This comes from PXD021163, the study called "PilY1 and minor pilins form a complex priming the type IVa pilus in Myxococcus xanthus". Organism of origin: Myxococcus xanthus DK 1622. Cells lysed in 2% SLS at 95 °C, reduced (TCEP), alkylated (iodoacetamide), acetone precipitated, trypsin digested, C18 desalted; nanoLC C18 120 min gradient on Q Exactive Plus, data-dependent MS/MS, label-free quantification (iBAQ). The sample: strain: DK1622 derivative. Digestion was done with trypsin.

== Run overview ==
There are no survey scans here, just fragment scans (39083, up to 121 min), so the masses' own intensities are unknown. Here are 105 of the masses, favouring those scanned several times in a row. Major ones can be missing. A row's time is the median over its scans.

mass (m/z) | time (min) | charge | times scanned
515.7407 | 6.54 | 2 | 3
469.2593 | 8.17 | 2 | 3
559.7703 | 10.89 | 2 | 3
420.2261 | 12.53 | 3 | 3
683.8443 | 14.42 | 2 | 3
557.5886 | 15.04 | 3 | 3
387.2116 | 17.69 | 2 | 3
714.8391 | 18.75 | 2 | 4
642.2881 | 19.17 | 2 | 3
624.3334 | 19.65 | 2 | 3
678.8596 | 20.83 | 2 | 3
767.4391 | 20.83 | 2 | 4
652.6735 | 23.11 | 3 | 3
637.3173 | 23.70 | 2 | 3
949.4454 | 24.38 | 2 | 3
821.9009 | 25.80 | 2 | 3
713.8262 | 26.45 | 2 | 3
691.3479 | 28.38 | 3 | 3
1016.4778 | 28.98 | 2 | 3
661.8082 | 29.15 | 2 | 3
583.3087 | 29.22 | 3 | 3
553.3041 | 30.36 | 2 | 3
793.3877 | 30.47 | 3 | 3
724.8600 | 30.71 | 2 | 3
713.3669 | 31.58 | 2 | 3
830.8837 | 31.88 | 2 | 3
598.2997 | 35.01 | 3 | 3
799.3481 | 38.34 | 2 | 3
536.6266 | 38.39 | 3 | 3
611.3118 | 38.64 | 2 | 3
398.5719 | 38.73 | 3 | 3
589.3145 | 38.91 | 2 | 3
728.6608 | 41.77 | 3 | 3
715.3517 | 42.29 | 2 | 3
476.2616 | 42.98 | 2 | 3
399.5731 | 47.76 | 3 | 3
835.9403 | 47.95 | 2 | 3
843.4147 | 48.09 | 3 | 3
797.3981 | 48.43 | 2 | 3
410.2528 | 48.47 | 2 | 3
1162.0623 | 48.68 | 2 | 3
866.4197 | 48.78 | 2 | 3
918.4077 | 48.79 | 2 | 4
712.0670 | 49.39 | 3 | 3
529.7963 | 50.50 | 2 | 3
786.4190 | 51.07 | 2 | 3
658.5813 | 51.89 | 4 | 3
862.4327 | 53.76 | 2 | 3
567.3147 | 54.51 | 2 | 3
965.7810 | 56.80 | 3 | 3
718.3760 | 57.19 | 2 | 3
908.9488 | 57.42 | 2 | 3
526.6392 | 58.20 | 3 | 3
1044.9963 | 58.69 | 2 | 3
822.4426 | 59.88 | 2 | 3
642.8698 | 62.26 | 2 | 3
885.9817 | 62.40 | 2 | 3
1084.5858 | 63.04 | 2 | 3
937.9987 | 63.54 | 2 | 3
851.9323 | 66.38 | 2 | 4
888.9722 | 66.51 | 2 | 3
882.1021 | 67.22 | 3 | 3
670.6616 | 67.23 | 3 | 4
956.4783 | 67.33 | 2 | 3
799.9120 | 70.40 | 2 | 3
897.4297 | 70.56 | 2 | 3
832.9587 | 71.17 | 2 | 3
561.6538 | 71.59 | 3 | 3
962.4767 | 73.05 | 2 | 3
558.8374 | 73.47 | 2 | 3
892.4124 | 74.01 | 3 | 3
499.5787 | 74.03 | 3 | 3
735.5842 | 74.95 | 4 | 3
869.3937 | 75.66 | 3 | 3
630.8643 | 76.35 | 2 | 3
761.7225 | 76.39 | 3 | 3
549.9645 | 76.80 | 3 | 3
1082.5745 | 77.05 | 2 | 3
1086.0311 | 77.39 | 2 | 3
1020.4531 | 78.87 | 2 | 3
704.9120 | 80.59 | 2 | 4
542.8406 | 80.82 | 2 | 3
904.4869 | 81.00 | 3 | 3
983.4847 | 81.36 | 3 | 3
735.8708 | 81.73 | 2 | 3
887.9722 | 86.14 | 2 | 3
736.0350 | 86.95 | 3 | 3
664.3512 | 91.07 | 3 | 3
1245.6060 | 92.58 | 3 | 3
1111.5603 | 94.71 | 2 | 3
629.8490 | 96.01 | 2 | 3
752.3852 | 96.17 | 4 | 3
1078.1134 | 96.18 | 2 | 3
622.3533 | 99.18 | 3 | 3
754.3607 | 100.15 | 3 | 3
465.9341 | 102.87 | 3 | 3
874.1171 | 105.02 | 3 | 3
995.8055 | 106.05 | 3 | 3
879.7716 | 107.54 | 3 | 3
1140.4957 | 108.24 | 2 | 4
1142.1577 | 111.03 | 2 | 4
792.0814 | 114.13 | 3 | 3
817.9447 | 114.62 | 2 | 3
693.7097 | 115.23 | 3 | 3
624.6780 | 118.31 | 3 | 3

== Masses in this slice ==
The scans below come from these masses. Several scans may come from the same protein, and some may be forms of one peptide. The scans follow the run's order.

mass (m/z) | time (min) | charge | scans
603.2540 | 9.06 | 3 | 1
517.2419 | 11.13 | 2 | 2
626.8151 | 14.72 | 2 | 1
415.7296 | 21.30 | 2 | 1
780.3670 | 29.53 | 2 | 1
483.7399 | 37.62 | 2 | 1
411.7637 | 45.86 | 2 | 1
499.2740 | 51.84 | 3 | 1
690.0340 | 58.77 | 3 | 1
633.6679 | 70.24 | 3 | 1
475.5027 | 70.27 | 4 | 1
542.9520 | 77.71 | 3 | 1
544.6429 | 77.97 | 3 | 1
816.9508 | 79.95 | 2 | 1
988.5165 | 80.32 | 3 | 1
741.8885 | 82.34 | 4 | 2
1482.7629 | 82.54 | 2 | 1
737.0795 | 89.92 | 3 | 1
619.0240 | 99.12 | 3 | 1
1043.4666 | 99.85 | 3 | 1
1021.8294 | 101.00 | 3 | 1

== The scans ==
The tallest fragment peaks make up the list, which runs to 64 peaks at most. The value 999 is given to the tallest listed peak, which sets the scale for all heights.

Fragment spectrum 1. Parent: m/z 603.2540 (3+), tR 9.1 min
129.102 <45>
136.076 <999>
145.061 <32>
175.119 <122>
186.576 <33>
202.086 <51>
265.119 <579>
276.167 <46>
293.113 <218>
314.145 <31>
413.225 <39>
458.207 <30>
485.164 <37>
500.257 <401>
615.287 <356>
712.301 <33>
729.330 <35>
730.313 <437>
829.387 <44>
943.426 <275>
Peptide: none found

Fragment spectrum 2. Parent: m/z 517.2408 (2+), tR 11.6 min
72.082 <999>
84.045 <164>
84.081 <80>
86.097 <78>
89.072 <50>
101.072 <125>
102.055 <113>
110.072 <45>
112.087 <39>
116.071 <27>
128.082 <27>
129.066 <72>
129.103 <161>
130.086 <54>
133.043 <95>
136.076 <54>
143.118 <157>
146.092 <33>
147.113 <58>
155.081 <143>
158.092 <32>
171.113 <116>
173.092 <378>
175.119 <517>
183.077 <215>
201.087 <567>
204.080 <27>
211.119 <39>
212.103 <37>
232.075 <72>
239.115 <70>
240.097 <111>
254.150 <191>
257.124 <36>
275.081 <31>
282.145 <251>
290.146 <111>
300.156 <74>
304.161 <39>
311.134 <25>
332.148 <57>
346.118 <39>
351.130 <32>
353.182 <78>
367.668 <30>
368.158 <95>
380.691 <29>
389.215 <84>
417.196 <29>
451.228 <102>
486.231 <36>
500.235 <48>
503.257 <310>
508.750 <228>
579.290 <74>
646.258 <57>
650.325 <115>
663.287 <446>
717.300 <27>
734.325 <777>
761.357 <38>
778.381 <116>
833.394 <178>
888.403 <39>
Peptide: EAVAC(cam)NVDR, very strong
Protein: Beta-ketoacyl-acyl carrier protein synthase (MXAN_7353, Q1CVW2)
Matched peaks: 72.082 [V immonium] | 84.045 [E-H2O immonium] | 102.055 [a(1)] | 112.087 [R-NH3 immonium] | 133.043 [C(cam) immonium] | 143.118 [int AV-CO] | 158.092 [y(1)-NH3] | 171.113 [int AV] | 173.092 [a(2)] | 175.119 [y(1)] | 183.077 [b(2)-H2O] | 201.087 [b(2)] | 204.080 [int AC(cam)-CO] | 232.075 [int AC(cam)] | 275.081 [int C(cam)N] | 282.145 [b(3)-H2O] | 290.146 [y(2)] | 300.156 [b(3)] | 332.148 [y(5)^2+] | 346.118 [int AC(cam)N] | 353.182 [b(4)-H2O] | 367.668 [y(6)^2+] | 389.215 [y(3)] | 417.196 [y(7)^2+] | 486.231 [y(4)-NH3] | 503.257 [y(4)] | 646.258 [y(5)-NH3] | 663.287 [y(5)] | 717.300 [y(6)-NH3] | 734.325 [y(6)] | 833.394 [y(7)]

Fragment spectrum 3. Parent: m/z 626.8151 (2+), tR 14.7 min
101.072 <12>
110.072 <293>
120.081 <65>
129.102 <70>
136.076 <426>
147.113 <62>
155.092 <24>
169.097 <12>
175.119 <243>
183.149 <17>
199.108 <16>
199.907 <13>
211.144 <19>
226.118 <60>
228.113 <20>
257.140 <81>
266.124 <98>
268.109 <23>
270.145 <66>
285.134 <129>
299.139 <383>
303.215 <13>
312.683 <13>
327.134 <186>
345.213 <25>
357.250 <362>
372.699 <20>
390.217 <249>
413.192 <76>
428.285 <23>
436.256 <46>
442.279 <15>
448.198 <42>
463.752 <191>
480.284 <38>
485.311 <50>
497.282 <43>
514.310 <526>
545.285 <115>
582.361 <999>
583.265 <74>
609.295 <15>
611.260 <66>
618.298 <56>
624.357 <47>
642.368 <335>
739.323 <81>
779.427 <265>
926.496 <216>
Peptide: YYFHQPNKR, very strong
Protein: Beta-ketoacyl-acyl carrier protein synthase (MXAN_7353, Q1CVW2)
Matched peaks: 101.072 [Q immonium] | 110.072 [H immonium] | 120.081 [F immonium] | 136.076 [Y immonium] | 175.119 [y(1)] | 226.118 [int QP] | 257.140 [int FH-CO] | 266.124 [int HQ] | 285.134 [int FH] | 299.139 [a(2)] | 303.215 [y(2)] | 327.134 [b(2)] | 390.217 [y(6)^2+] | 413.192 [int FHQ] | 448.198 [int YFH] | 463.752 [y(7)^2+] | 497.282 [y(4)-NH3] | 514.310 [y(4)] | 545.285 [y(8)^2+] | 583.265 [a(4)] | 611.260 [b(4)] | 618.298 [precursor-NH3^2+] | 642.368 [y(5)] | 739.323 [b(5)] | 779.427 [y(6)] | 926.496 [y(7)]

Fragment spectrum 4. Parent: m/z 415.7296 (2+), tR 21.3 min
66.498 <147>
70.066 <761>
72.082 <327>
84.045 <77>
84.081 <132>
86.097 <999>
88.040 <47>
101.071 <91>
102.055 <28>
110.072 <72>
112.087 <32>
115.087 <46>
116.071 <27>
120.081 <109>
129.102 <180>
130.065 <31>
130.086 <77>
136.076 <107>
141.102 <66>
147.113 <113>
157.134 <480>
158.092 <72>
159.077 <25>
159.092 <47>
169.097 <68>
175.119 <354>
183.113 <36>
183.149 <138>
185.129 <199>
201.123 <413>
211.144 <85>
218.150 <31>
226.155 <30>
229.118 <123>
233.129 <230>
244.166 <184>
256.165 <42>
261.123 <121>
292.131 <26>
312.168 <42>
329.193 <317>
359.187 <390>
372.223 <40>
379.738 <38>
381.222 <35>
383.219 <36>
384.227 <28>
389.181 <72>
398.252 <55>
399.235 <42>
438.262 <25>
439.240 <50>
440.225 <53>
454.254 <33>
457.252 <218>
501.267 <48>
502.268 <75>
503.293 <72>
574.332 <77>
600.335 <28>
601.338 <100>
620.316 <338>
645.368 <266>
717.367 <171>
Peptide: LPYQPGR, very strong
Protein: Beta-ketoacyl-acyl carrier protein synthase (MXAN_7353, Q1CVW2)
Matched peaks: 70.066 [P immonium] | 84.045 [Q-NH3 immonium] | 86.097 [L/I immonium] | 101.071 [Q immonium] | 112.087 [R-NH3 immonium] | 136.076 [Y immonium] | 158.092 [y(1)-NH3] | 175.119 [y(1)] | 183.149 [a(2)] | 211.144 [b(2)] | 233.129 [int PY-CO] | 261.123 [int PY] | 292.131 [int YQ] | 312.168 [y(3)-NH3] | 329.193 [y(3)] | 359.187 [y(6)^2+] | 389.181 [int PYQ] | 439.240 [y(4)-H2O] | 440.225 [y(4)-NH3] | 457.252 [y(4)] | 502.268 [b(4)] | 620.316 [y(5)] | 717.367 [y(6)]

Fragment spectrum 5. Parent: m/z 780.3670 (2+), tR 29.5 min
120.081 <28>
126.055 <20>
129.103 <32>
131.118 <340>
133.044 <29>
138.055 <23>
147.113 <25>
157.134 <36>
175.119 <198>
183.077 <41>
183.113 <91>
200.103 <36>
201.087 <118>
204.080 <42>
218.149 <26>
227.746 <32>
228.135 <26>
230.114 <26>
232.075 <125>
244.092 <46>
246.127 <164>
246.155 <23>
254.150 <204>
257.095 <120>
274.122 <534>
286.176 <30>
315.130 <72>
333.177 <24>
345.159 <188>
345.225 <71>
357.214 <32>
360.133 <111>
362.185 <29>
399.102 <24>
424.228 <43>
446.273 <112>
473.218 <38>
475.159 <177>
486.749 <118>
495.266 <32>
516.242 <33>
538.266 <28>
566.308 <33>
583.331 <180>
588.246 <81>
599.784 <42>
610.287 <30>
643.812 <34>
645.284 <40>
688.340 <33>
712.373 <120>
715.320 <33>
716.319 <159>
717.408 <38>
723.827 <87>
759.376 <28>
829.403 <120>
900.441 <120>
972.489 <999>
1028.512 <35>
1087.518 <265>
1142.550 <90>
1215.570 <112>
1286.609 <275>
Peptide: IC(cam)AQDPYEHTGLR, very strong
Protein: 3-dehydroquinate synthase (MXAN_3521, Q1D6K8)
Matched peaks: 133.044 [C(cam) immonium] | 175.119 [y(1)] | 200.103 [int AQ] | 204.080 [int C(cam)A-CO] | 232.075 [int C(cam)A] | 244.092 [int QD] | 246.127 [a(2)] | 274.122 [b(2)] | 315.130 [int AQD] | 345.159 [b(3)] | 345.225 [y(3)] | 360.133 [int C(cam)AQ] | 446.273 [y(4)] | 473.218 [b(4)] | 475.159 [int C(cam)AQD] | 486.749 [y(8)^2+] | 566.308 [y(5)-NH3] | 583.331 [y(5)] | 588.246 [b(5)] | 599.784 [y(10)-NH3^2+] | 643.812 [y(11)^2+] | 712.373 [y(6)] | 723.827 [y(12)^2+] | 972.489 [y(8)] | 1087.518 [y(9)] | 1215.570 [y(10)] | 1286.609 [y(11)]

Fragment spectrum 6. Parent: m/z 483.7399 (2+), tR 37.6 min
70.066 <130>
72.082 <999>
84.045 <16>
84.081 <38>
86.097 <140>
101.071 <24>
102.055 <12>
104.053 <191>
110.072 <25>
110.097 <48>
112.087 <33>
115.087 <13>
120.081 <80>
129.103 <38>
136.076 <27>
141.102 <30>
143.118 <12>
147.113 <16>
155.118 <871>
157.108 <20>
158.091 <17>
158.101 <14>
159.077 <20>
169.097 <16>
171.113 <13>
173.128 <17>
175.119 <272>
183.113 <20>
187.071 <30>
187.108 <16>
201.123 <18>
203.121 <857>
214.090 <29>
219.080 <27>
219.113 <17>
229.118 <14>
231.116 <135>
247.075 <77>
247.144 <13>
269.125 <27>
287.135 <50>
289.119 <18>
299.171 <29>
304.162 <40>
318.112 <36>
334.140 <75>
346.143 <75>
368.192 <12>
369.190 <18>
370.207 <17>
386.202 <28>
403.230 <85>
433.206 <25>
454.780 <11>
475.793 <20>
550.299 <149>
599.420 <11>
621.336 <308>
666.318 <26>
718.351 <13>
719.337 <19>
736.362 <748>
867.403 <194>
Peptide: VMDAFVER, very strong
Protein: Beta-ketoacyl-acyl carrier protein synthase (MXAN_7353, Q1CVW2)
Matched peaks: 72.082 [V immonium] | 84.045 [E-H2O immonium] | 102.055 [E immonium] | 104.053 [M immonium] | 112.087 [R-NH3 immonium] | 120.081 [F immonium] | 157.108 [y(1)-H2O] | 158.091 [y(1)-NH3] | 159.077 [int DA-CO] | 175.119 [y(1)] | 187.071 [int DA] | 201.123 [int VE-CO] | 203.121 [a(2)] | 219.080 [int MD-CO] | 219.113 [int AF] | 229.118 [int VE] | 231.116 [b(2)] | 247.075 [int MD] | 247.144 [int FV] | 287.135 [y(2)-NH3] | 304.162 [y(2)] | 318.112 [int MDA] | 334.140 [int DAF] | 346.143 [b(3)] | 386.202 [y(3)-NH3] | 403.230 [y(3)] | 433.206 [int DAFV] | 550.299 [y(4)] | 621.336 [y(5)] | 718.351 [y(6)-H2O] | 719.337 [y(6)-NH3] | 736.362 [y(6)] | 867.403 [y(7)]

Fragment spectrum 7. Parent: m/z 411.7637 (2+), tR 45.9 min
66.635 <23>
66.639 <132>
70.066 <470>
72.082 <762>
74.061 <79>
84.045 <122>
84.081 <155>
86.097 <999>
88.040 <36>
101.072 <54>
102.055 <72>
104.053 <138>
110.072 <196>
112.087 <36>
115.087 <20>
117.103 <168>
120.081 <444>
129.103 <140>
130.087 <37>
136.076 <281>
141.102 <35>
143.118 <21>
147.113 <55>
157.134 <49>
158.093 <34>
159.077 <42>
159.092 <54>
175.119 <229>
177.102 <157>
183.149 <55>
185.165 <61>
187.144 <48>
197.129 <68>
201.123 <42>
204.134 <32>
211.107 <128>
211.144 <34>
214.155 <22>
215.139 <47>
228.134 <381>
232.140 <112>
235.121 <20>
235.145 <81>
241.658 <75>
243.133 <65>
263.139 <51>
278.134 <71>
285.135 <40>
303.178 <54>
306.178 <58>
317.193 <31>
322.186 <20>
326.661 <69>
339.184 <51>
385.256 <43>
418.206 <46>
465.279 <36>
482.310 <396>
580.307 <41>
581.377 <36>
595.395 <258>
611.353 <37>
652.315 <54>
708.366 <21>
Peptide: VQLPPLR, strong
Protein: Sigma-54 dependent transcriptional regulator, Fis family (MXAN_3381, Q1D6Z5)
Matched peaks: 70.066 [P immonium] | 72.082 [V immonium] | 84.045 [Q-NH3 immonium] | 86.097 [L/I immonium] | 101.072 [Q immonium] | 112.087 [R-NH3 immonium] | 158.093 [y(1)-NH3] | 175.119 [y(1)] | 183.149 [int LP-CO] | 211.107 [b(2)-NH3] | 211.144 [int LP] | 228.134 [b(2)] | 241.658 [y(4)^2+] | 385.256 [y(3)] | 465.279 [y(4)-NH3] | 482.310 [y(4)] | 595.395 [y(5)]

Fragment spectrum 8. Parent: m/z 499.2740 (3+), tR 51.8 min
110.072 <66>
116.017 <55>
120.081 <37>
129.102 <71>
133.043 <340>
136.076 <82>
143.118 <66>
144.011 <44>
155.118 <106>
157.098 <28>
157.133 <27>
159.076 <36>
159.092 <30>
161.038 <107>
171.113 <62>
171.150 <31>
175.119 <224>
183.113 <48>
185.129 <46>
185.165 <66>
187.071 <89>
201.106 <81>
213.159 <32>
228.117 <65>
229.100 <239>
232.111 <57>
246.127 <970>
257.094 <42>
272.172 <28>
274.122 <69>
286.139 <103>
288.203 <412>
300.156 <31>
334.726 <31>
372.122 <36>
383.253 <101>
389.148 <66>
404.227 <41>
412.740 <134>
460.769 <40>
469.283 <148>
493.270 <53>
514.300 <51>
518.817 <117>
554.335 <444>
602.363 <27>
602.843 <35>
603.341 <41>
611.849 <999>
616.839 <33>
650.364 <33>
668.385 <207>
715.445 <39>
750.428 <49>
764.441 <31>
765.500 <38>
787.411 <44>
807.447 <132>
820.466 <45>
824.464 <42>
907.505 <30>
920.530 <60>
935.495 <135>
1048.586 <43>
Peptide: C(cam)LDAVLGPRPELR, very strong
Protein: Beta-ketoacyl-acyl carrier protein synthase (MXAN_7353, Q1CVW2)
Matched peaks: 133.043 [a(1)] | 143.118 [int AV-CO] | 159.076 [int DA-CO] | 171.113 [int AV] | 175.119 [y(1)] | 185.165 [int VL-CO] | 187.071 [int DA] | 213.159 [int VL] | 246.127 [a(2)] | 274.122 [b(2)] | 286.139 [int DAV] | 288.203 [y(2)] | 300.156 [int LDA] | 389.148 [b(3)] | 404.227 [y(7)-NH3^2+] | 412.740 [y(7)^2+] | 460.769 [y(8)-NH3^2+] | 469.283 [y(8)^2+] | 493.270 [precursor-H2O^3+] | 514.300 [y(4)] | 518.817 [y(9)^2+] | 554.335 [y(10)^2+] | 602.843 [y(11)-H2O^2+] | 603.341 [y(11)-NH3^2+] | 611.849 [y(11)^2+] | 668.385 [y(12)^2+] | 750.428 [y(6)-NH3] | 807.447 [y(7)-NH3] | 920.530 [y(8)-NH3]

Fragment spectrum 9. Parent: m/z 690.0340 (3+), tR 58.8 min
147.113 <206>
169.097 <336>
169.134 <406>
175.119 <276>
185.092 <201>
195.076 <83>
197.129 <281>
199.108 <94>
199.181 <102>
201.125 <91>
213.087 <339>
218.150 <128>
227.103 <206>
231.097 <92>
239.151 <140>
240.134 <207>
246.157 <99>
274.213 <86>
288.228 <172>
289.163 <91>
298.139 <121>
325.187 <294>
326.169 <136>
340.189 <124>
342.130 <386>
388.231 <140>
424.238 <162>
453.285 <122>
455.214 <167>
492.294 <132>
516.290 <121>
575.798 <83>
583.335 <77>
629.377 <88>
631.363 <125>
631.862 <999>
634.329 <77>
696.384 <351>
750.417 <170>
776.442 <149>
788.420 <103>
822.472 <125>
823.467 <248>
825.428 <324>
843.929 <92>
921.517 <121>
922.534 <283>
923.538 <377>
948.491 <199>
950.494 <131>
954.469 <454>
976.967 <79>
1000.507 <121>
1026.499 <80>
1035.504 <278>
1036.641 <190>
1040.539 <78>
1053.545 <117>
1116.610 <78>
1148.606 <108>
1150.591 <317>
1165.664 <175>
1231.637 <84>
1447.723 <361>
Peptide: unidentified
Several fragments fit a peptide of similar m/z: ETLSGDFLQVNR, charge 2, m/z 689.85; its peaks: 175.119 [y(1)] | 231.097 [b(2)] | 289.163 [y(2)] | 388.231 [y(3)] | 516.290 [y(4)] | 629.377 [y(5)] | 776.442 [y(6)] | 948.491 [y(8)] | 1148.606 [y(10)]

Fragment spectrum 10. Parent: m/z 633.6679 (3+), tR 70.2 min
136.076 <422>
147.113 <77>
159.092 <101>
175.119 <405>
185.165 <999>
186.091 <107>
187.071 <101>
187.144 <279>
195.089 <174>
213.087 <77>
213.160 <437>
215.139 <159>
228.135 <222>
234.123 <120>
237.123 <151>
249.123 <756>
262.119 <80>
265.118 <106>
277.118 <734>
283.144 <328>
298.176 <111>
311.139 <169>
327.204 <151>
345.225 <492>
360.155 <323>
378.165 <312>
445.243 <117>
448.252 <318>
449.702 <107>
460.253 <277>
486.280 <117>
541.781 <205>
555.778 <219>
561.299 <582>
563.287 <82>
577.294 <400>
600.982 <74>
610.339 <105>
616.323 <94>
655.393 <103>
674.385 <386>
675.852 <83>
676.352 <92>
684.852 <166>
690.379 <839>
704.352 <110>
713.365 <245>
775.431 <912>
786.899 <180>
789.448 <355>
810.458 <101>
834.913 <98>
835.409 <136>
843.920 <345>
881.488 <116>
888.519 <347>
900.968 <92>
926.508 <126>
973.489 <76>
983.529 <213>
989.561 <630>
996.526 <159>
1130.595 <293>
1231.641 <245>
Peptide: VLNFGHTFGHVLESVSR, very strong
Protein: 3-dehydroquinate synthase (MXAN_3521, Q1D6K8)
Matched peaks: 175.119 [y(1)] | 185.165 [a(2)] | 195.089 [int GH] | 213.160 [b(2)] | 228.135 [int LN] | 234.123 [int NF-CO] | 249.123 [int TF] | 262.119 [int NF] | 327.204 [b(3)] | 448.252 [y(4)] | 555.778 [b(10)^2+] | 577.294 [y(5)] | 616.323 [y(11)^2+] | 675.852 [y(12)-H2O^2+] | 676.352 [y(12)-H2O^2+ iso1] | 684.852 [y(12)^2+] | 690.379 [y(6)] | 713.365 [y(13)^2+] | 786.899 [y(14)^2+] | 789.448 [y(7)] | 834.913 [y(15)-H2O^2+] | 835.409 [y(15)-NH3^2+] | 843.920 [y(15)^2+] | 926.508 [y(8)] | 973.489 [b(9)] | 983.529 [y(9)] | 1130.595 [y(10)] | 1231.641 [y(11)]

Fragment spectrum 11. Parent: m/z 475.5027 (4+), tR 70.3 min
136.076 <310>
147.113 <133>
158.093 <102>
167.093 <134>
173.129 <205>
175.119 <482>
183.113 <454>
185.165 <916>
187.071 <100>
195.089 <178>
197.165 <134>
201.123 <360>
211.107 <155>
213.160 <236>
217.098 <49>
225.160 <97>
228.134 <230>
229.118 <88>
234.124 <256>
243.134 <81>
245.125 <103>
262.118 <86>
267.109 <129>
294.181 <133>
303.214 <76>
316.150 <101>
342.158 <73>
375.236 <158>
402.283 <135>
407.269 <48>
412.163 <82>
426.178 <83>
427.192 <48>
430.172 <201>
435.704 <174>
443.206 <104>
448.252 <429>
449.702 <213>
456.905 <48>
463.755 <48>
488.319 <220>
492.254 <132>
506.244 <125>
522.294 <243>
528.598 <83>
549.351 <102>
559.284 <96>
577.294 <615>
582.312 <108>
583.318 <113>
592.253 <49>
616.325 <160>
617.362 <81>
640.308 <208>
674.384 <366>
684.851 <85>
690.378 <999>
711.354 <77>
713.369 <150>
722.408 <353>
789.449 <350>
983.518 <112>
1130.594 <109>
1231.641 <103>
The same neutral mass as scan 10, at another charge and at about the same time. Recurring here: scan 10's y(6), y(7), y(9), y(10), y(11), y(11)^2+, y(12)^2+ and y(13)^2+.
Peptide: VLNFGHTFGHVLESVSR, very strong
Protein: 3-dehydroquinate synthase (MXAN_3521, Q1D6K8)
Matched peaks: 158.093 [y(1)-NH3] | 167.093 [int GH-CO] | 175.119 [y(1)] | 185.165 [a(2)] | 195.089 [int GH] | 213.160 [b(2)] | 228.134 [int LN] | 234.124 [int NF-CO] | 243.134 [int LE] | 245.125 [y(2)-NH3] | 262.118 [int NF] | 316.150 [int ESV] | 342.158 [int FGH] | 443.206 [int FGHT] | 448.252 [y(4)] | 456.905 [y(12)^3+] | 463.755 [y(8)^2+] | 559.284 [y(5)-H2O] | 577.294 [y(5)] | 616.325 [y(11)^2+] | 684.851 [y(12)^2+] | 690.378 [y(6)] | 713.369 [y(13)^2+] | 789.449 [y(7)] | 983.518 [y(9)] | 1130.594 [y(10)] | 1231.641 [y(11)]

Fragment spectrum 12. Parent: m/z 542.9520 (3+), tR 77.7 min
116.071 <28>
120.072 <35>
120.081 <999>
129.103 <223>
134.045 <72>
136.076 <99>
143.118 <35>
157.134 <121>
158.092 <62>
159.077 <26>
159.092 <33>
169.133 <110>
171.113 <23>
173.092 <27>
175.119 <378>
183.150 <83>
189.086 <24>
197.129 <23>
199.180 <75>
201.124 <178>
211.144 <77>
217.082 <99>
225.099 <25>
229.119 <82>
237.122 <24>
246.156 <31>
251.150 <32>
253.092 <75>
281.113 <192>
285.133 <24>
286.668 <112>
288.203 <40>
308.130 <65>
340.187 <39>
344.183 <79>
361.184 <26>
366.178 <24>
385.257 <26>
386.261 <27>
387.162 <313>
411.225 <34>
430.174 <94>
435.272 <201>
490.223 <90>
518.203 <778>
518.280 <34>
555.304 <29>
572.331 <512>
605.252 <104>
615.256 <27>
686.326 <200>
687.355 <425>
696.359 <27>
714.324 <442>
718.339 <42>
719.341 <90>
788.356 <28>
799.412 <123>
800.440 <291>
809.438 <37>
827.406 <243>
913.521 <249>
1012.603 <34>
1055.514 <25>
Peptide: RDDMPVLIDHFLR, very strong
Protein: Sigma-54 dependent transcriptional regulator, Fis family (MXAN_3381, Q1D6Z5)
Matched peaks: 120.081 [F immonium] | 158.092 [y(1)-NH3] | 169.133 [int PV-CO] | 175.119 [y(1)] | 197.129 [int PV] | 201.124 [int ID-CO] | 225.099 [int DH-CO] | 229.119 [int ID] | 253.092 [int DH] | 285.133 [int HF] | 286.668 [y(4)^2+] | 288.203 [y(2)] | 308.130 [b(5)^2+] | 344.183 [y(5)^2+] | 366.178 [int IDH] | 387.162 [b(3)] | 435.272 [y(3)] | 518.203 [b(4)] | 555.304 [y(4)-NH3] | 572.331 [y(4)] | 615.256 [b(5)] | 686.326 [a(6)] | 687.355 [y(5)] | 714.324 [b(6)] | 799.412 [a(7)] | 800.440 [y(6)] | 827.406 [b(7)] | 913.521 [y(7)] | 1012.603 [y(8)] | 1055.514 [b(9)]

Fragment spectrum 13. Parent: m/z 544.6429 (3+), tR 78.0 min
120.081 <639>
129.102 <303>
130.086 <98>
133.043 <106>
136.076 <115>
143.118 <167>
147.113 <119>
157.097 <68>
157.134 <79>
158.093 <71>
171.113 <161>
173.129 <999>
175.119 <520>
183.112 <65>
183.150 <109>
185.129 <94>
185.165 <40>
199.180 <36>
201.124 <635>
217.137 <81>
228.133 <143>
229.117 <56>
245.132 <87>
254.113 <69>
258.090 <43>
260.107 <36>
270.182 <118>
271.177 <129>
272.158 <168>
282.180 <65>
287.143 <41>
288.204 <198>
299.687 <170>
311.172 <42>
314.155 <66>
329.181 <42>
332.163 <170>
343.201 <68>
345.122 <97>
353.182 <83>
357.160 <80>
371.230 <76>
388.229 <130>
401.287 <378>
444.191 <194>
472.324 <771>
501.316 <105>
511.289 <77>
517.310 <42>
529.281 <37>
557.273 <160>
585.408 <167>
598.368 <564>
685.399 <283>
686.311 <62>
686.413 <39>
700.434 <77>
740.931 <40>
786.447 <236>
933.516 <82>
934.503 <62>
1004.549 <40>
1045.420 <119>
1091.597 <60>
Peptide: TVAVVASAFTSPLVNR, very strong
Protein: Beta-ketoacyl-acyl carrier protein synthase (MXAN_7353, Q1CVW2)
Matched peaks: 120.081 [F immonium] | 143.118 [int VA-CO] | 158.093 [y(1)-NH3] | 171.113 [int VA] | 173.129 [a(2)] | 175.119 [y(1)] | 183.112 [b(2)-H2O] | 201.124 [b(2)] | 270.182 [int VAV] | 272.158 [b(3)] | 299.687 [y(5)^2+] | 329.181 [int VASA] | 343.201 [y(6)^2+] | 371.230 [b(4)] | 388.229 [y(3)] | 501.316 [y(4)] | 598.368 [y(5)] | 685.399 [y(6)] | 786.447 [y(7)] | 933.516 [y(8)] | 1004.549 [y(9)] | 1091.597 [y(10)]
Probable second peptide in the scan: SPC(cam)VLEEDDLAILR, charge 3, m/z 543.94; its peaks: 288.204 [y(2)] | 345.122 [b(3)] | 401.287 [y(3)] | 444.191 [b(4)] | 472.324 [y(4)] | 557.273 [b(5)] | 585.408 [y(5)] | 700.434 [y(6)] | 1045.420 [b(9)]

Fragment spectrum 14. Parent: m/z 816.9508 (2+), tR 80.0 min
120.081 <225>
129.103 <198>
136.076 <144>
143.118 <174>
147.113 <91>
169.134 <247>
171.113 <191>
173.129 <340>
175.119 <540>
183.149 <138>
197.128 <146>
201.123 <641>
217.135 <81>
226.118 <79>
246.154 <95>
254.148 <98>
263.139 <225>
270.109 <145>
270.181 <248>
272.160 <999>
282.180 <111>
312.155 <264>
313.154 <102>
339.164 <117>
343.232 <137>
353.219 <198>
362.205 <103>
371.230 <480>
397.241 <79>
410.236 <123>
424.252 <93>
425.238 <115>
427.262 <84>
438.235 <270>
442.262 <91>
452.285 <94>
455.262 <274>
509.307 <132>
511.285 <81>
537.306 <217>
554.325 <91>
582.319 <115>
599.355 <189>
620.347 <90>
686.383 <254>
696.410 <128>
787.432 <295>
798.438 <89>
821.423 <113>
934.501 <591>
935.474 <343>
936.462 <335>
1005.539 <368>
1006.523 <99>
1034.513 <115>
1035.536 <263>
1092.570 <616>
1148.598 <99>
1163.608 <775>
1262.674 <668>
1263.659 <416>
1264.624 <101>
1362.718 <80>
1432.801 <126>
Compared with scan 13, the neutral mass is about 0.98 Da heavier. The peaks in common include that scan's b(2), b(3), b(4) and y(1). Shifted by that mass: scan 13's y(5) to 599.355, y(6) to 686.383, y(7) to 787.432, y(8) to 934.501, y(9) to 1005.539.
Peptide: TVAVVASAFTSPLVN(deam)R, very strong
Protein: Beta-ketoacyl-acyl carrier protein synthase (MXAN_7353, Q1CVW2)
Matched peaks: 120.081 [F immonium] | 143.118 [int VA-CO] | 171.113 [int VA] | 173.129 [a(2)] | 175.119 [y(1)] | 201.123 [b(2)] | 254.148 [b(3)-H2O] | 270.181 [int VAV] | 272.160 [b(3)] | 353.219 [b(4)-H2O] | 371.230 [b(4)] | 425.238 [int PLVN(deam)] | 452.285 [b(5)-H2O] | 599.355 [y(5)] | 686.383 [y(6)] | 787.432 [y(7)] | 934.501 [y(8)] | 1005.539 [y(9)] | 1092.570 [y(10)] | 1163.608 [y(11)] | 1262.674 [y(12)]

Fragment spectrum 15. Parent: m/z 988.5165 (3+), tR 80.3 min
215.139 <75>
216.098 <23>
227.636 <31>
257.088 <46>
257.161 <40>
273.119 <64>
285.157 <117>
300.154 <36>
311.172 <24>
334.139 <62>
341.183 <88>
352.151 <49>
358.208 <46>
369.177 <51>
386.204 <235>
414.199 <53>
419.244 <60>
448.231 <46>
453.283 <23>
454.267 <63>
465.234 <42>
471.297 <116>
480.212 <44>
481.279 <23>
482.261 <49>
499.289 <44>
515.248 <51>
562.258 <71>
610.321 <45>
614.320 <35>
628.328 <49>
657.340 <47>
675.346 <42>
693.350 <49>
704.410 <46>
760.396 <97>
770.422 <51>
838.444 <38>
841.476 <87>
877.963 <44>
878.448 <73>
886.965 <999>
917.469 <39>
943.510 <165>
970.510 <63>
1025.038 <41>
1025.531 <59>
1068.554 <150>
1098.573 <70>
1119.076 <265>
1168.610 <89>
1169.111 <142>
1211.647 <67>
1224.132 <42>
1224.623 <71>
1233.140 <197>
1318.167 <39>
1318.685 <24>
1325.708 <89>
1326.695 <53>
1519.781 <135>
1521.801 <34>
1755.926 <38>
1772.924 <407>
Peptide: LTNGIEVTSYIPGVGHNLQEHSVVMIR, very strong
Protein: Small ribosomal subunit protein uS12 (rpsL, Q1D779)
Matched peaks: 215.139 [b(2)] | 216.098 [int TN] | 273.119 [int TNG] | 285.157 [int NGI] | 300.154 [int GIE] | 311.172 [b(3)-H2O] | 334.139 [int TSY-H2O] | 352.151 [int TSY] | 358.208 [a(4)] | 369.177 [b(4)-NH3] | 386.204 [b(4)] | 414.199 [int NGIE] | 419.244 [y(3)] | 448.231 [int PGVGH] | 465.234 [int TSYI] | 481.279 [b(5)-H2O] | 482.261 [b(5)-NH3] | 499.289 [b(5)] | 610.321 [b(6)-H2O] | 628.328 [b(6)] | 704.410 [y(6)] | 760.396 [y(13)^2+] | 838.444 [y(15)^2+] | 841.476 [y(7)] | 877.963 [y(16)-H2O^2+] | 878.448 [y(16)-NH3^2+] | 886.965 [y(16)^2+] | 943.510 [y(17)^2+] | 970.510 [y(8)] | 1025.038 [y(18)^2+] | 1025.531 [y(18)^2+ iso1] | 1068.554 [y(19)^2+] | 1098.573 [y(9)] | 1119.076 [y(20)^2+] | 1168.610 [y(21)^2+] | 1169.111 [y(21)^2+ iso1] | 1211.647 [y(10)] | 1224.132 [y(22)-H2O^2+] | 1224.623 [y(22)-NH3^2+] | 1233.140 [y(22)^2+] | 1318.167 [y(24)^2+] | 1325.708 [y(11)] | 1519.781 [y(13)] | 1772.924 [y(16)]

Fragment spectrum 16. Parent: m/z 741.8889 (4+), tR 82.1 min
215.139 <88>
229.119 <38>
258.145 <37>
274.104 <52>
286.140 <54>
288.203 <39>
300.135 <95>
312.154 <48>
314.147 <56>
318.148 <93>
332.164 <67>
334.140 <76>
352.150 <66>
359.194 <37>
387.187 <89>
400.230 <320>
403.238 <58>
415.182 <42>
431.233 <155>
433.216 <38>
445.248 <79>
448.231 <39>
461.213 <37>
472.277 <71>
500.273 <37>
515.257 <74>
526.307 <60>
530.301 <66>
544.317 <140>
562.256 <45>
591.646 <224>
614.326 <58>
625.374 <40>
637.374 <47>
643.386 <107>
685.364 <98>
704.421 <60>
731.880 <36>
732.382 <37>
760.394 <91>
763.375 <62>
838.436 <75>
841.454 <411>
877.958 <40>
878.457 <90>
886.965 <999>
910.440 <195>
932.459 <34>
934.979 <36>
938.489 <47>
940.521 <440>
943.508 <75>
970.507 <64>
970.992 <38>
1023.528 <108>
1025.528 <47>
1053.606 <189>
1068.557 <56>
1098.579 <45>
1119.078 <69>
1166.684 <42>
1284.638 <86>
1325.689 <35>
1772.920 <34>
Against scan 15, this peptide measures about 1.00 Da heavier. Recurring here: that scan's y(11), y(13)^2+, y(15)^2+, y(16), y(16)^2+, y(17)^2+, y(19)^2+ and y(20)^2+.
Peptide: LTN(deam)GIEVTSYIPGVGHNLQEHSVVMIR, very strong
Protein: Small ribosomal subunit protein uS12 (rpsL, Q1D779)
Matched peaks: 215.139 [b(2)] | 274.104 [int TN(deam)G] | 286.140 [int N(deam)GI] | 288.203 [y(2)] | 312.154 [b(3)-H2O] | 334.140 [int TSY-H2O] | 352.150 [int TSY] | 359.194 [a(4)] | 387.187 [b(4)] | 415.182 [int N(deam)GIE] | 448.231 [int PGVGH] | 472.277 [a(5)] | 500.273 [b(5)] | 591.646 [y(16)^3+] | 731.880 [y(12)^2+] | 732.382 [y(12)^2+ iso1] | 760.394 [y(13)^2+] | 838.436 [y(15)^2+] | 877.958 [y(16)-H2O^2+] | 878.457 [y(16)-NH3^2+] | 886.965 [y(16)^2+] | 943.508 [y(17)^2+] | 970.507 [y(8)] | 1068.557 [y(19)^2+] | 1098.579 [y(9)] | 1119.078 [y(20)^2+] | 1325.689 [y(11)] | 1772.920 [y(16)]

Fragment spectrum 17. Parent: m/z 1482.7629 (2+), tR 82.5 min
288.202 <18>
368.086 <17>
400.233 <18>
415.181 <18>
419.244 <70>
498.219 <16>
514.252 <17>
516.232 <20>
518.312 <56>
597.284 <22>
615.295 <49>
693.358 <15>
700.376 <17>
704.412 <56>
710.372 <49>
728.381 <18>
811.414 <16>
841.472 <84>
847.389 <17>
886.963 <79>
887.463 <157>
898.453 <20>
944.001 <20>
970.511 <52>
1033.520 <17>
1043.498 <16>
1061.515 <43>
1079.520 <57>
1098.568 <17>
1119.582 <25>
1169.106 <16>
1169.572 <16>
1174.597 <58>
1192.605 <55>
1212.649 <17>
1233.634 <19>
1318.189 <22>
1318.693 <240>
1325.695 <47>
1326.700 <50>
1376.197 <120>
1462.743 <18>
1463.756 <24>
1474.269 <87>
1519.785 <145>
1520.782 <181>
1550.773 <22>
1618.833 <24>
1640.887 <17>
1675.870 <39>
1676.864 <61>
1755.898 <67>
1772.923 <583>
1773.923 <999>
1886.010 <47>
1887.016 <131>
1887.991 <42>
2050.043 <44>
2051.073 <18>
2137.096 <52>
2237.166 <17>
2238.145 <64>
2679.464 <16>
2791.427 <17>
Peptide: LTN(deam)GIEVTSYIPGVGHNLQEHSVVMIR, weak
Protein: Small ribosomal subunit protein uS12 (rpsL, Q1D779), if the peptide is right
Matched peaks: 288.202 [y(2)] | 415.181 [int N(deam)GIE] | 419.244 [y(3)] | 518.312 [y(4)] | 704.412 [y(6)] | 710.372 [b(7)-H2O] | 728.381 [b(7)] | 811.414 [b(8)-H2O] | 841.472 [y(7)] | 886.963 [y(16)^2+] | 887.463 [y(16)^2+ iso1] | 898.453 [b(9)-H2O] | 970.511 [y(8)] | 1061.515 [b(10)-H2O] | 1079.520 [b(10)] | 1098.568 [y(9)] | 1192.605 [b(11)] | 1318.189 [y(24)^2+] | 1325.695 [y(11)] | 1326.700 [y(11) iso1] | 1462.743 [y(12)] | 1463.756 [y(12) iso1] | 1474.269 [precursor-NH3^2+] | 1519.785 [y(13)] | 1520.782 [y(13) iso1] | 1618.833 [y(14)] | 1675.870 [y(15)] | 1676.864 [y(15) iso1] | 1755.898 [y(16)-NH3] | 1772.923 [y(16)] | 1773.923 [y(16) iso1] | 1886.010 [y(17)] | 2237.166 [y(20)]

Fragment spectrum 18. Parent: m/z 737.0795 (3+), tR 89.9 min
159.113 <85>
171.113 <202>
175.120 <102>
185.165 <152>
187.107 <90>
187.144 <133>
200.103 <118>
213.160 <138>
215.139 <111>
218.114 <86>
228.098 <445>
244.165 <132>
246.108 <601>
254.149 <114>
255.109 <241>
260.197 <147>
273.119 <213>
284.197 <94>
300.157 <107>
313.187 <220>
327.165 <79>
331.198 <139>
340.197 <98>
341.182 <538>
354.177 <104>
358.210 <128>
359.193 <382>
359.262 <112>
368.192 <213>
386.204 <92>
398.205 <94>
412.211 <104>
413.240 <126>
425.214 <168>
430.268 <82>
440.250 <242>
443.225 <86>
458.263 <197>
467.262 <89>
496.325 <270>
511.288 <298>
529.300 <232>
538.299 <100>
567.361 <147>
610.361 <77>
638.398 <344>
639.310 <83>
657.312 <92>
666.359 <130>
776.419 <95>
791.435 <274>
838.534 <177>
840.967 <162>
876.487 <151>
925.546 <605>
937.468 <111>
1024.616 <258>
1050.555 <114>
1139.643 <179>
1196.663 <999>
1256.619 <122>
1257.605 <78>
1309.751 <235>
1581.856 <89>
Peptide: SGTLVAVGGGTIGDVSTVAAHVLK, very strong
Protein: 3-dehydroquinate synthase (MXAN_3521, Q1D6K8)
Matched peaks: 159.113 [int VS-CO] | 171.113 [int VA] | 185.165 [int LV-CO] | 187.107 [int VS] | 187.144 [int TL-CO] | 213.160 [int LV] | 215.139 [int TL] | 218.114 [a(3)] | 228.098 [b(3)-H2O] | 246.108 [b(3)] | 260.197 [y(2)] | 273.119 [int GGGT] | 284.197 [int LVA] | 331.198 [a(4)] | 341.182 [b(4)-H2O] | 359.193 [b(4)] | 359.262 [y(3)] | 430.268 [a(5)] | 440.250 [b(5)-H2O] | 458.263 [b(5)] | 496.325 [y(4)] | 511.288 [b(6)-H2O] | 529.300 [b(6)] | 567.361 [y(5)] | 610.361 [b(7)-H2O] | 638.398 [y(6)] | 791.435 [y(17)^2+] | 840.967 [y(18)^2+] | 876.487 [y(19)^2+] | 925.546 [y(9)] | 1024.616 [y(10)] | 1139.643 [y(11)] | 1196.663 [y(12)] | 1309.751 [y(13)] | 1581.856 [y(17)]

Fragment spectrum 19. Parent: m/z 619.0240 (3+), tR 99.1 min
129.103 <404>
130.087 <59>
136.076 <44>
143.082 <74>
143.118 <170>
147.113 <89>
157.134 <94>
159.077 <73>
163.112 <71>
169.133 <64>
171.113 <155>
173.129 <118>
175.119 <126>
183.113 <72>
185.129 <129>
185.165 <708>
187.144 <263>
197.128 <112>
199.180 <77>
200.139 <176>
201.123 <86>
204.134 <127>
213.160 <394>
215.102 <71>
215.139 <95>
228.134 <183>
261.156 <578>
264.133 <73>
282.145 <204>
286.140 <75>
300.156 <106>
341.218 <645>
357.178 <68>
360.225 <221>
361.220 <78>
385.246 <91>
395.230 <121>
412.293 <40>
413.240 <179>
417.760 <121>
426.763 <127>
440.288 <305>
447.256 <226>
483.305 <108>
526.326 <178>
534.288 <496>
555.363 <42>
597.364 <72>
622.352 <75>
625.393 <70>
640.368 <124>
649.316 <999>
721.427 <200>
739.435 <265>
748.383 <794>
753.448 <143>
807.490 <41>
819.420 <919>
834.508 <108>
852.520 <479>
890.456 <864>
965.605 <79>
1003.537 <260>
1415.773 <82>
Peptide: LVQVPTTLLAAVDSSVGGK, very strong
Protein: 3-dehydroquinate synthase (MXAN_3521, Q1D6K8)
Matched peaks: 129.103 [y(1)-H2O] | 130.087 [y(1)-NH3] | 143.082 [int AA] | 143.118 [int AV-CO] | 147.113 [y(1)] | 157.134 [int LA-CO] | 169.133 [int VP-CO] | 171.113 [int AV] | 185.129 [int LA] | 185.165 [a(2)] | 187.144 [int TL-CO] | 197.128 [int VP] | 200.139 [int VQ-CO] | 204.134 [y(2)] | 213.160 [b(2)] | 215.102 [int VD] | 215.139 [int TL] | 228.134 [int VQ] | 261.156 [y(3)] | 282.145 [int PTT-H2O] | 286.140 [int AVD] | 300.156 [int PTT] | 341.218 [b(3)] | 357.178 [int AAVD] | 360.225 [y(4)] | 412.293 [a(4)] | 413.240 [int PTTL] | 440.288 [b(4)] | 447.256 [y(5)] | 526.326 [int PTTLL] | 534.288 [y(6)] | 597.364 [int PTTLLA] | 649.316 [y(7)] | 721.427 [b(7)-H2O] | 739.435 [b(7)] | 748.383 [y(8)] | 819.420 [y(9)] | 834.508 [b(8)-H2O] | 852.520 [b(8)] | 890.456 [y(10)] | 965.605 [b(9)] | 1003.537 [y(11)] | 1415.773 [y(15)]

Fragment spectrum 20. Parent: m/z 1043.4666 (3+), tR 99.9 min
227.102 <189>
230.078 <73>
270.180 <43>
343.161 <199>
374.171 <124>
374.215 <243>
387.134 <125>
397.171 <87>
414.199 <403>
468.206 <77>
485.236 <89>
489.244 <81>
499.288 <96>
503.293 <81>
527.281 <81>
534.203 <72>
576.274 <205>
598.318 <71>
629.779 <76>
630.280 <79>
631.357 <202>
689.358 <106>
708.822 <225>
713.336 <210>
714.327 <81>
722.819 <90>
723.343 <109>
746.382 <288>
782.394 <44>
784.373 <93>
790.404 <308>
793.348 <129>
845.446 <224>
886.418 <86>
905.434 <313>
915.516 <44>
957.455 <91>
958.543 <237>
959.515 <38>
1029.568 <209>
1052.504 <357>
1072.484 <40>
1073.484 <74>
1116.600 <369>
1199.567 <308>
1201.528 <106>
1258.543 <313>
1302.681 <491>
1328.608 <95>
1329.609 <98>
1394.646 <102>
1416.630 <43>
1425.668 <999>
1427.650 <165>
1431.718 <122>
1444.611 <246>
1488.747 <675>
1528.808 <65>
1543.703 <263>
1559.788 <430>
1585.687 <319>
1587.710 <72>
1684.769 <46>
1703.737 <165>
Peptide: NPAGVFHYADEGWVC(cam)PEFFDTLSDAQR, very strong
Protein: 3-dehydroquinate synthase (MXAN_3521, Q1D6K8)
Matched peaks: 227.102 [int PE] | 374.171 [int PEF] | 374.215 [y(3)] | 387.134 [int C(cam)PE] | 489.244 [y(4)] | 534.203 [int C(cam)PEF] | 576.274 [y(5)] | 629.779 [b(12)^2+] | 630.280 [b(12)^2+ iso1] | 689.358 [y(6)] | 713.336 [y(12)^2+] | 722.819 [b(13)^2+] | 790.404 [y(7)] | 793.348 [y(13)^2+] | 886.418 [b(8)] | 905.434 [y(8)] | 957.455 [b(9)] | 1052.504 [y(9)] | 1072.484 [b(10)] | 1199.567 [y(10)] | 1201.528 [b(11)] | 1258.543 [b(12)] | 1328.608 [y(11)] | 1329.609 [y(11) iso1] | 1416.630 [a(13)] | 1425.668 [y(12)] | 1444.611 [b(13)] | 1543.703 [b(14)] | 1585.687 [y(13)] | 1684.769 [y(14)] | 1703.737 [b(15)]
Probable second peptide in the scan: AINDLAGEWSALVDQSQLR, charge 2, m/z 1043.53; its peaks: 414.199 [b(4)] | 503.293 [y(4)] | 527.281 [b(5)] | 598.318 [b(6)] | 631.357 [y(5)] | 746.382 [y(6)] | 845.446 [y(7)] | 1029.568 [y(9)] | 1116.600 [y(10)] | 1302.681 [y(11)] | 1431.718 [y(12)] | 1488.747 [y(13)] | 1559.788 [y(14)]

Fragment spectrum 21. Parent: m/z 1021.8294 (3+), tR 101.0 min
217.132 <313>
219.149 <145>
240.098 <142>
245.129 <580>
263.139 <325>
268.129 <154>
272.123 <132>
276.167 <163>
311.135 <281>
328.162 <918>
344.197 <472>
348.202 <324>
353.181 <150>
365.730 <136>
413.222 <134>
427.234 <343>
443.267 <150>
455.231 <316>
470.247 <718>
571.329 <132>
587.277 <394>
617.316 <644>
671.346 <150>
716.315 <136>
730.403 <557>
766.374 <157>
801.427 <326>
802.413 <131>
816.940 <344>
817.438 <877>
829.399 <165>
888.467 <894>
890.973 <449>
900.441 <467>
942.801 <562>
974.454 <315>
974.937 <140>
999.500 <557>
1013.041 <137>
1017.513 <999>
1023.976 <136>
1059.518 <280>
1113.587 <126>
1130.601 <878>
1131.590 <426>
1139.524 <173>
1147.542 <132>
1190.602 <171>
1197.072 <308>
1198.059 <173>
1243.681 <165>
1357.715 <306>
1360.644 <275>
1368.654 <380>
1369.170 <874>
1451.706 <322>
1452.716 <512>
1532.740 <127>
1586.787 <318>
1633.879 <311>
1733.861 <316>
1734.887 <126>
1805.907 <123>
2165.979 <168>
Peptide: AQQPFVVQNC(cam)SAFNDNLLESALFGHTR, very strong
Protein: Sigma-54 dependent transcriptional regulator, Fis family (MXAN_3381, Q1D6Z5)
Matched peaks: 217.132 [int PF-CO] | 245.129 [int PF] | 276.167 [y(2)] | 311.135 [b(3)-NH3] | 328.162 [b(3)] | 344.197 [int PFV] | 413.222 [y(3)] | 443.267 [int PFVV] | 470.247 [y(4)] | 617.316 [y(5)] | 671.346 [b(6)] | 730.403 [y(6)] | 801.427 [y(7)] | 888.467 [y(8)] | 999.500 [y(9)-H2O] | 1017.513 [y(9)] | 1113.587 [y(10)-NH3] | 1130.601 [y(10)] | 1147.542 [y(20)^2+] | 1197.072 [y(21)^2+] | 1243.681 [y(11)] | 1357.715 [y(12)] | 1368.654 [y(24)^2+] | 1586.787 [y(14)] | 1733.861 [y(15)] | 2165.979 [y(19)]

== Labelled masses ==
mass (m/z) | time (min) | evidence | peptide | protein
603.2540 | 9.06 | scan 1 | unassigned | -
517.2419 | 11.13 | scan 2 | EAVAC(cam)NVDR | Beta-ketoacyl-acyl carrier protein synthase (Q1CVW2)
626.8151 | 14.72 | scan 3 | YYFHQPNKR | Beta-ketoacyl-acyl carrier protein synthase (Q1CVW2)
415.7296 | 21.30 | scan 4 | LPYQPGR | Beta-ketoacyl-acyl carrier protein synthase (Q1CVW2)
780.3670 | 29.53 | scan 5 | IC(cam)AQDPYEHTGLR | 3-dehydroquinate synthase (Q1D6K8)
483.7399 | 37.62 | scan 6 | VMDAFVER | Beta-ketoacyl-acyl carrier protein synthase (Q1CVW2)
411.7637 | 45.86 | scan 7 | VQLPPLR | Sigma-54 dependent transcriptional regulator, Fis family (Q1D6Z5)
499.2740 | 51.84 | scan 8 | C(cam)LDAVLGPRPELR | Beta-ketoacyl-acyl carrier protein synthase (Q1CVW2)
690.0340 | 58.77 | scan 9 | unassigned | -
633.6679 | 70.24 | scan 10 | VLNFGHTFGHVLESVSR | 3-dehydroquinate synthase (Q1D6K8)
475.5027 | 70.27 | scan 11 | VLNFGHTFGHVLESVSR | 3-dehydroquinate synthase (Q1D6K8)
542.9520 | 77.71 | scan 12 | RDDMPVLIDHFLR | Sigma-54 dependent transcriptional regulator, Fis family (Q1D6Z5)
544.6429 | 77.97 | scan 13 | TVAVVASAFTSPLVNR | Beta-ketoacyl-acyl carrier protein synthase (Q1CVW2)
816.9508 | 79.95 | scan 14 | TVAVVASAFTSPLVN(deam)R | Beta-ketoacyl-acyl carrier protein synthase (Q1CVW2)
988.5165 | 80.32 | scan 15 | LTNGIEVTSYIPGVGHNLQEHSVVMIR | rpsL
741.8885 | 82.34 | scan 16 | LTN(deam)GIEVTSYIPGVGHNLQEHSVVMIR | rpsL
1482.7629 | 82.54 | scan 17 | LTN(deam)GIEVTSYIPGVGHNLQEHSVVMIR (only a guess) | rpsL, if the peptide is right
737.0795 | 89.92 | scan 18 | SGTLVAVGGGTIGDVSTVAAHVLK | 3-dehydroquinate synthase (Q1D6K8)
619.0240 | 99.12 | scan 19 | LVQVPTTLLAAVDSSVGGK | 3-dehydroquinate synthase (Q1D6K8)
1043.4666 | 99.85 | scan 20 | NPAGVFHYADEGWVC(cam)PEFFDTLSDAQR | 3-dehydroquinate synthase (Q1D6K8)
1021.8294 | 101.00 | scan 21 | AQQPFVVQNC(cam)SAFNDNLLESALFGHTR | Sigma-54 dependent transcriptional regulator, Fis family (Q1D6Z5)

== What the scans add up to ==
- Scans 2, 3, 4, 6, 8, 13 and 14: 6 peptides of Beta-ketoacyl-acyl carrier protein synthase (MXAN_7353, Q1CVW2). These scans cover residues 157-172, 242-248, 274-286, 292-308 and 314-322 of its 370 residues.
- Scans 5, 10, 11, 18, 19 and 20: 5 peptides of 3-dehydroquinate synthase (MXAN_3521, Q1D6K8). These scans cover residues 55-78, 83-101, 115-141, 184-196 and 198-214 of its 326 residues.
- Scans 7, 12 and 21: 3 peptides of Sigma-54 dependent transcriptional regulator, Fis family (MXAN_3381, Q1D6Z5). These scans cover residues 253-279, 371-377 and 380-392 of its 530 residues.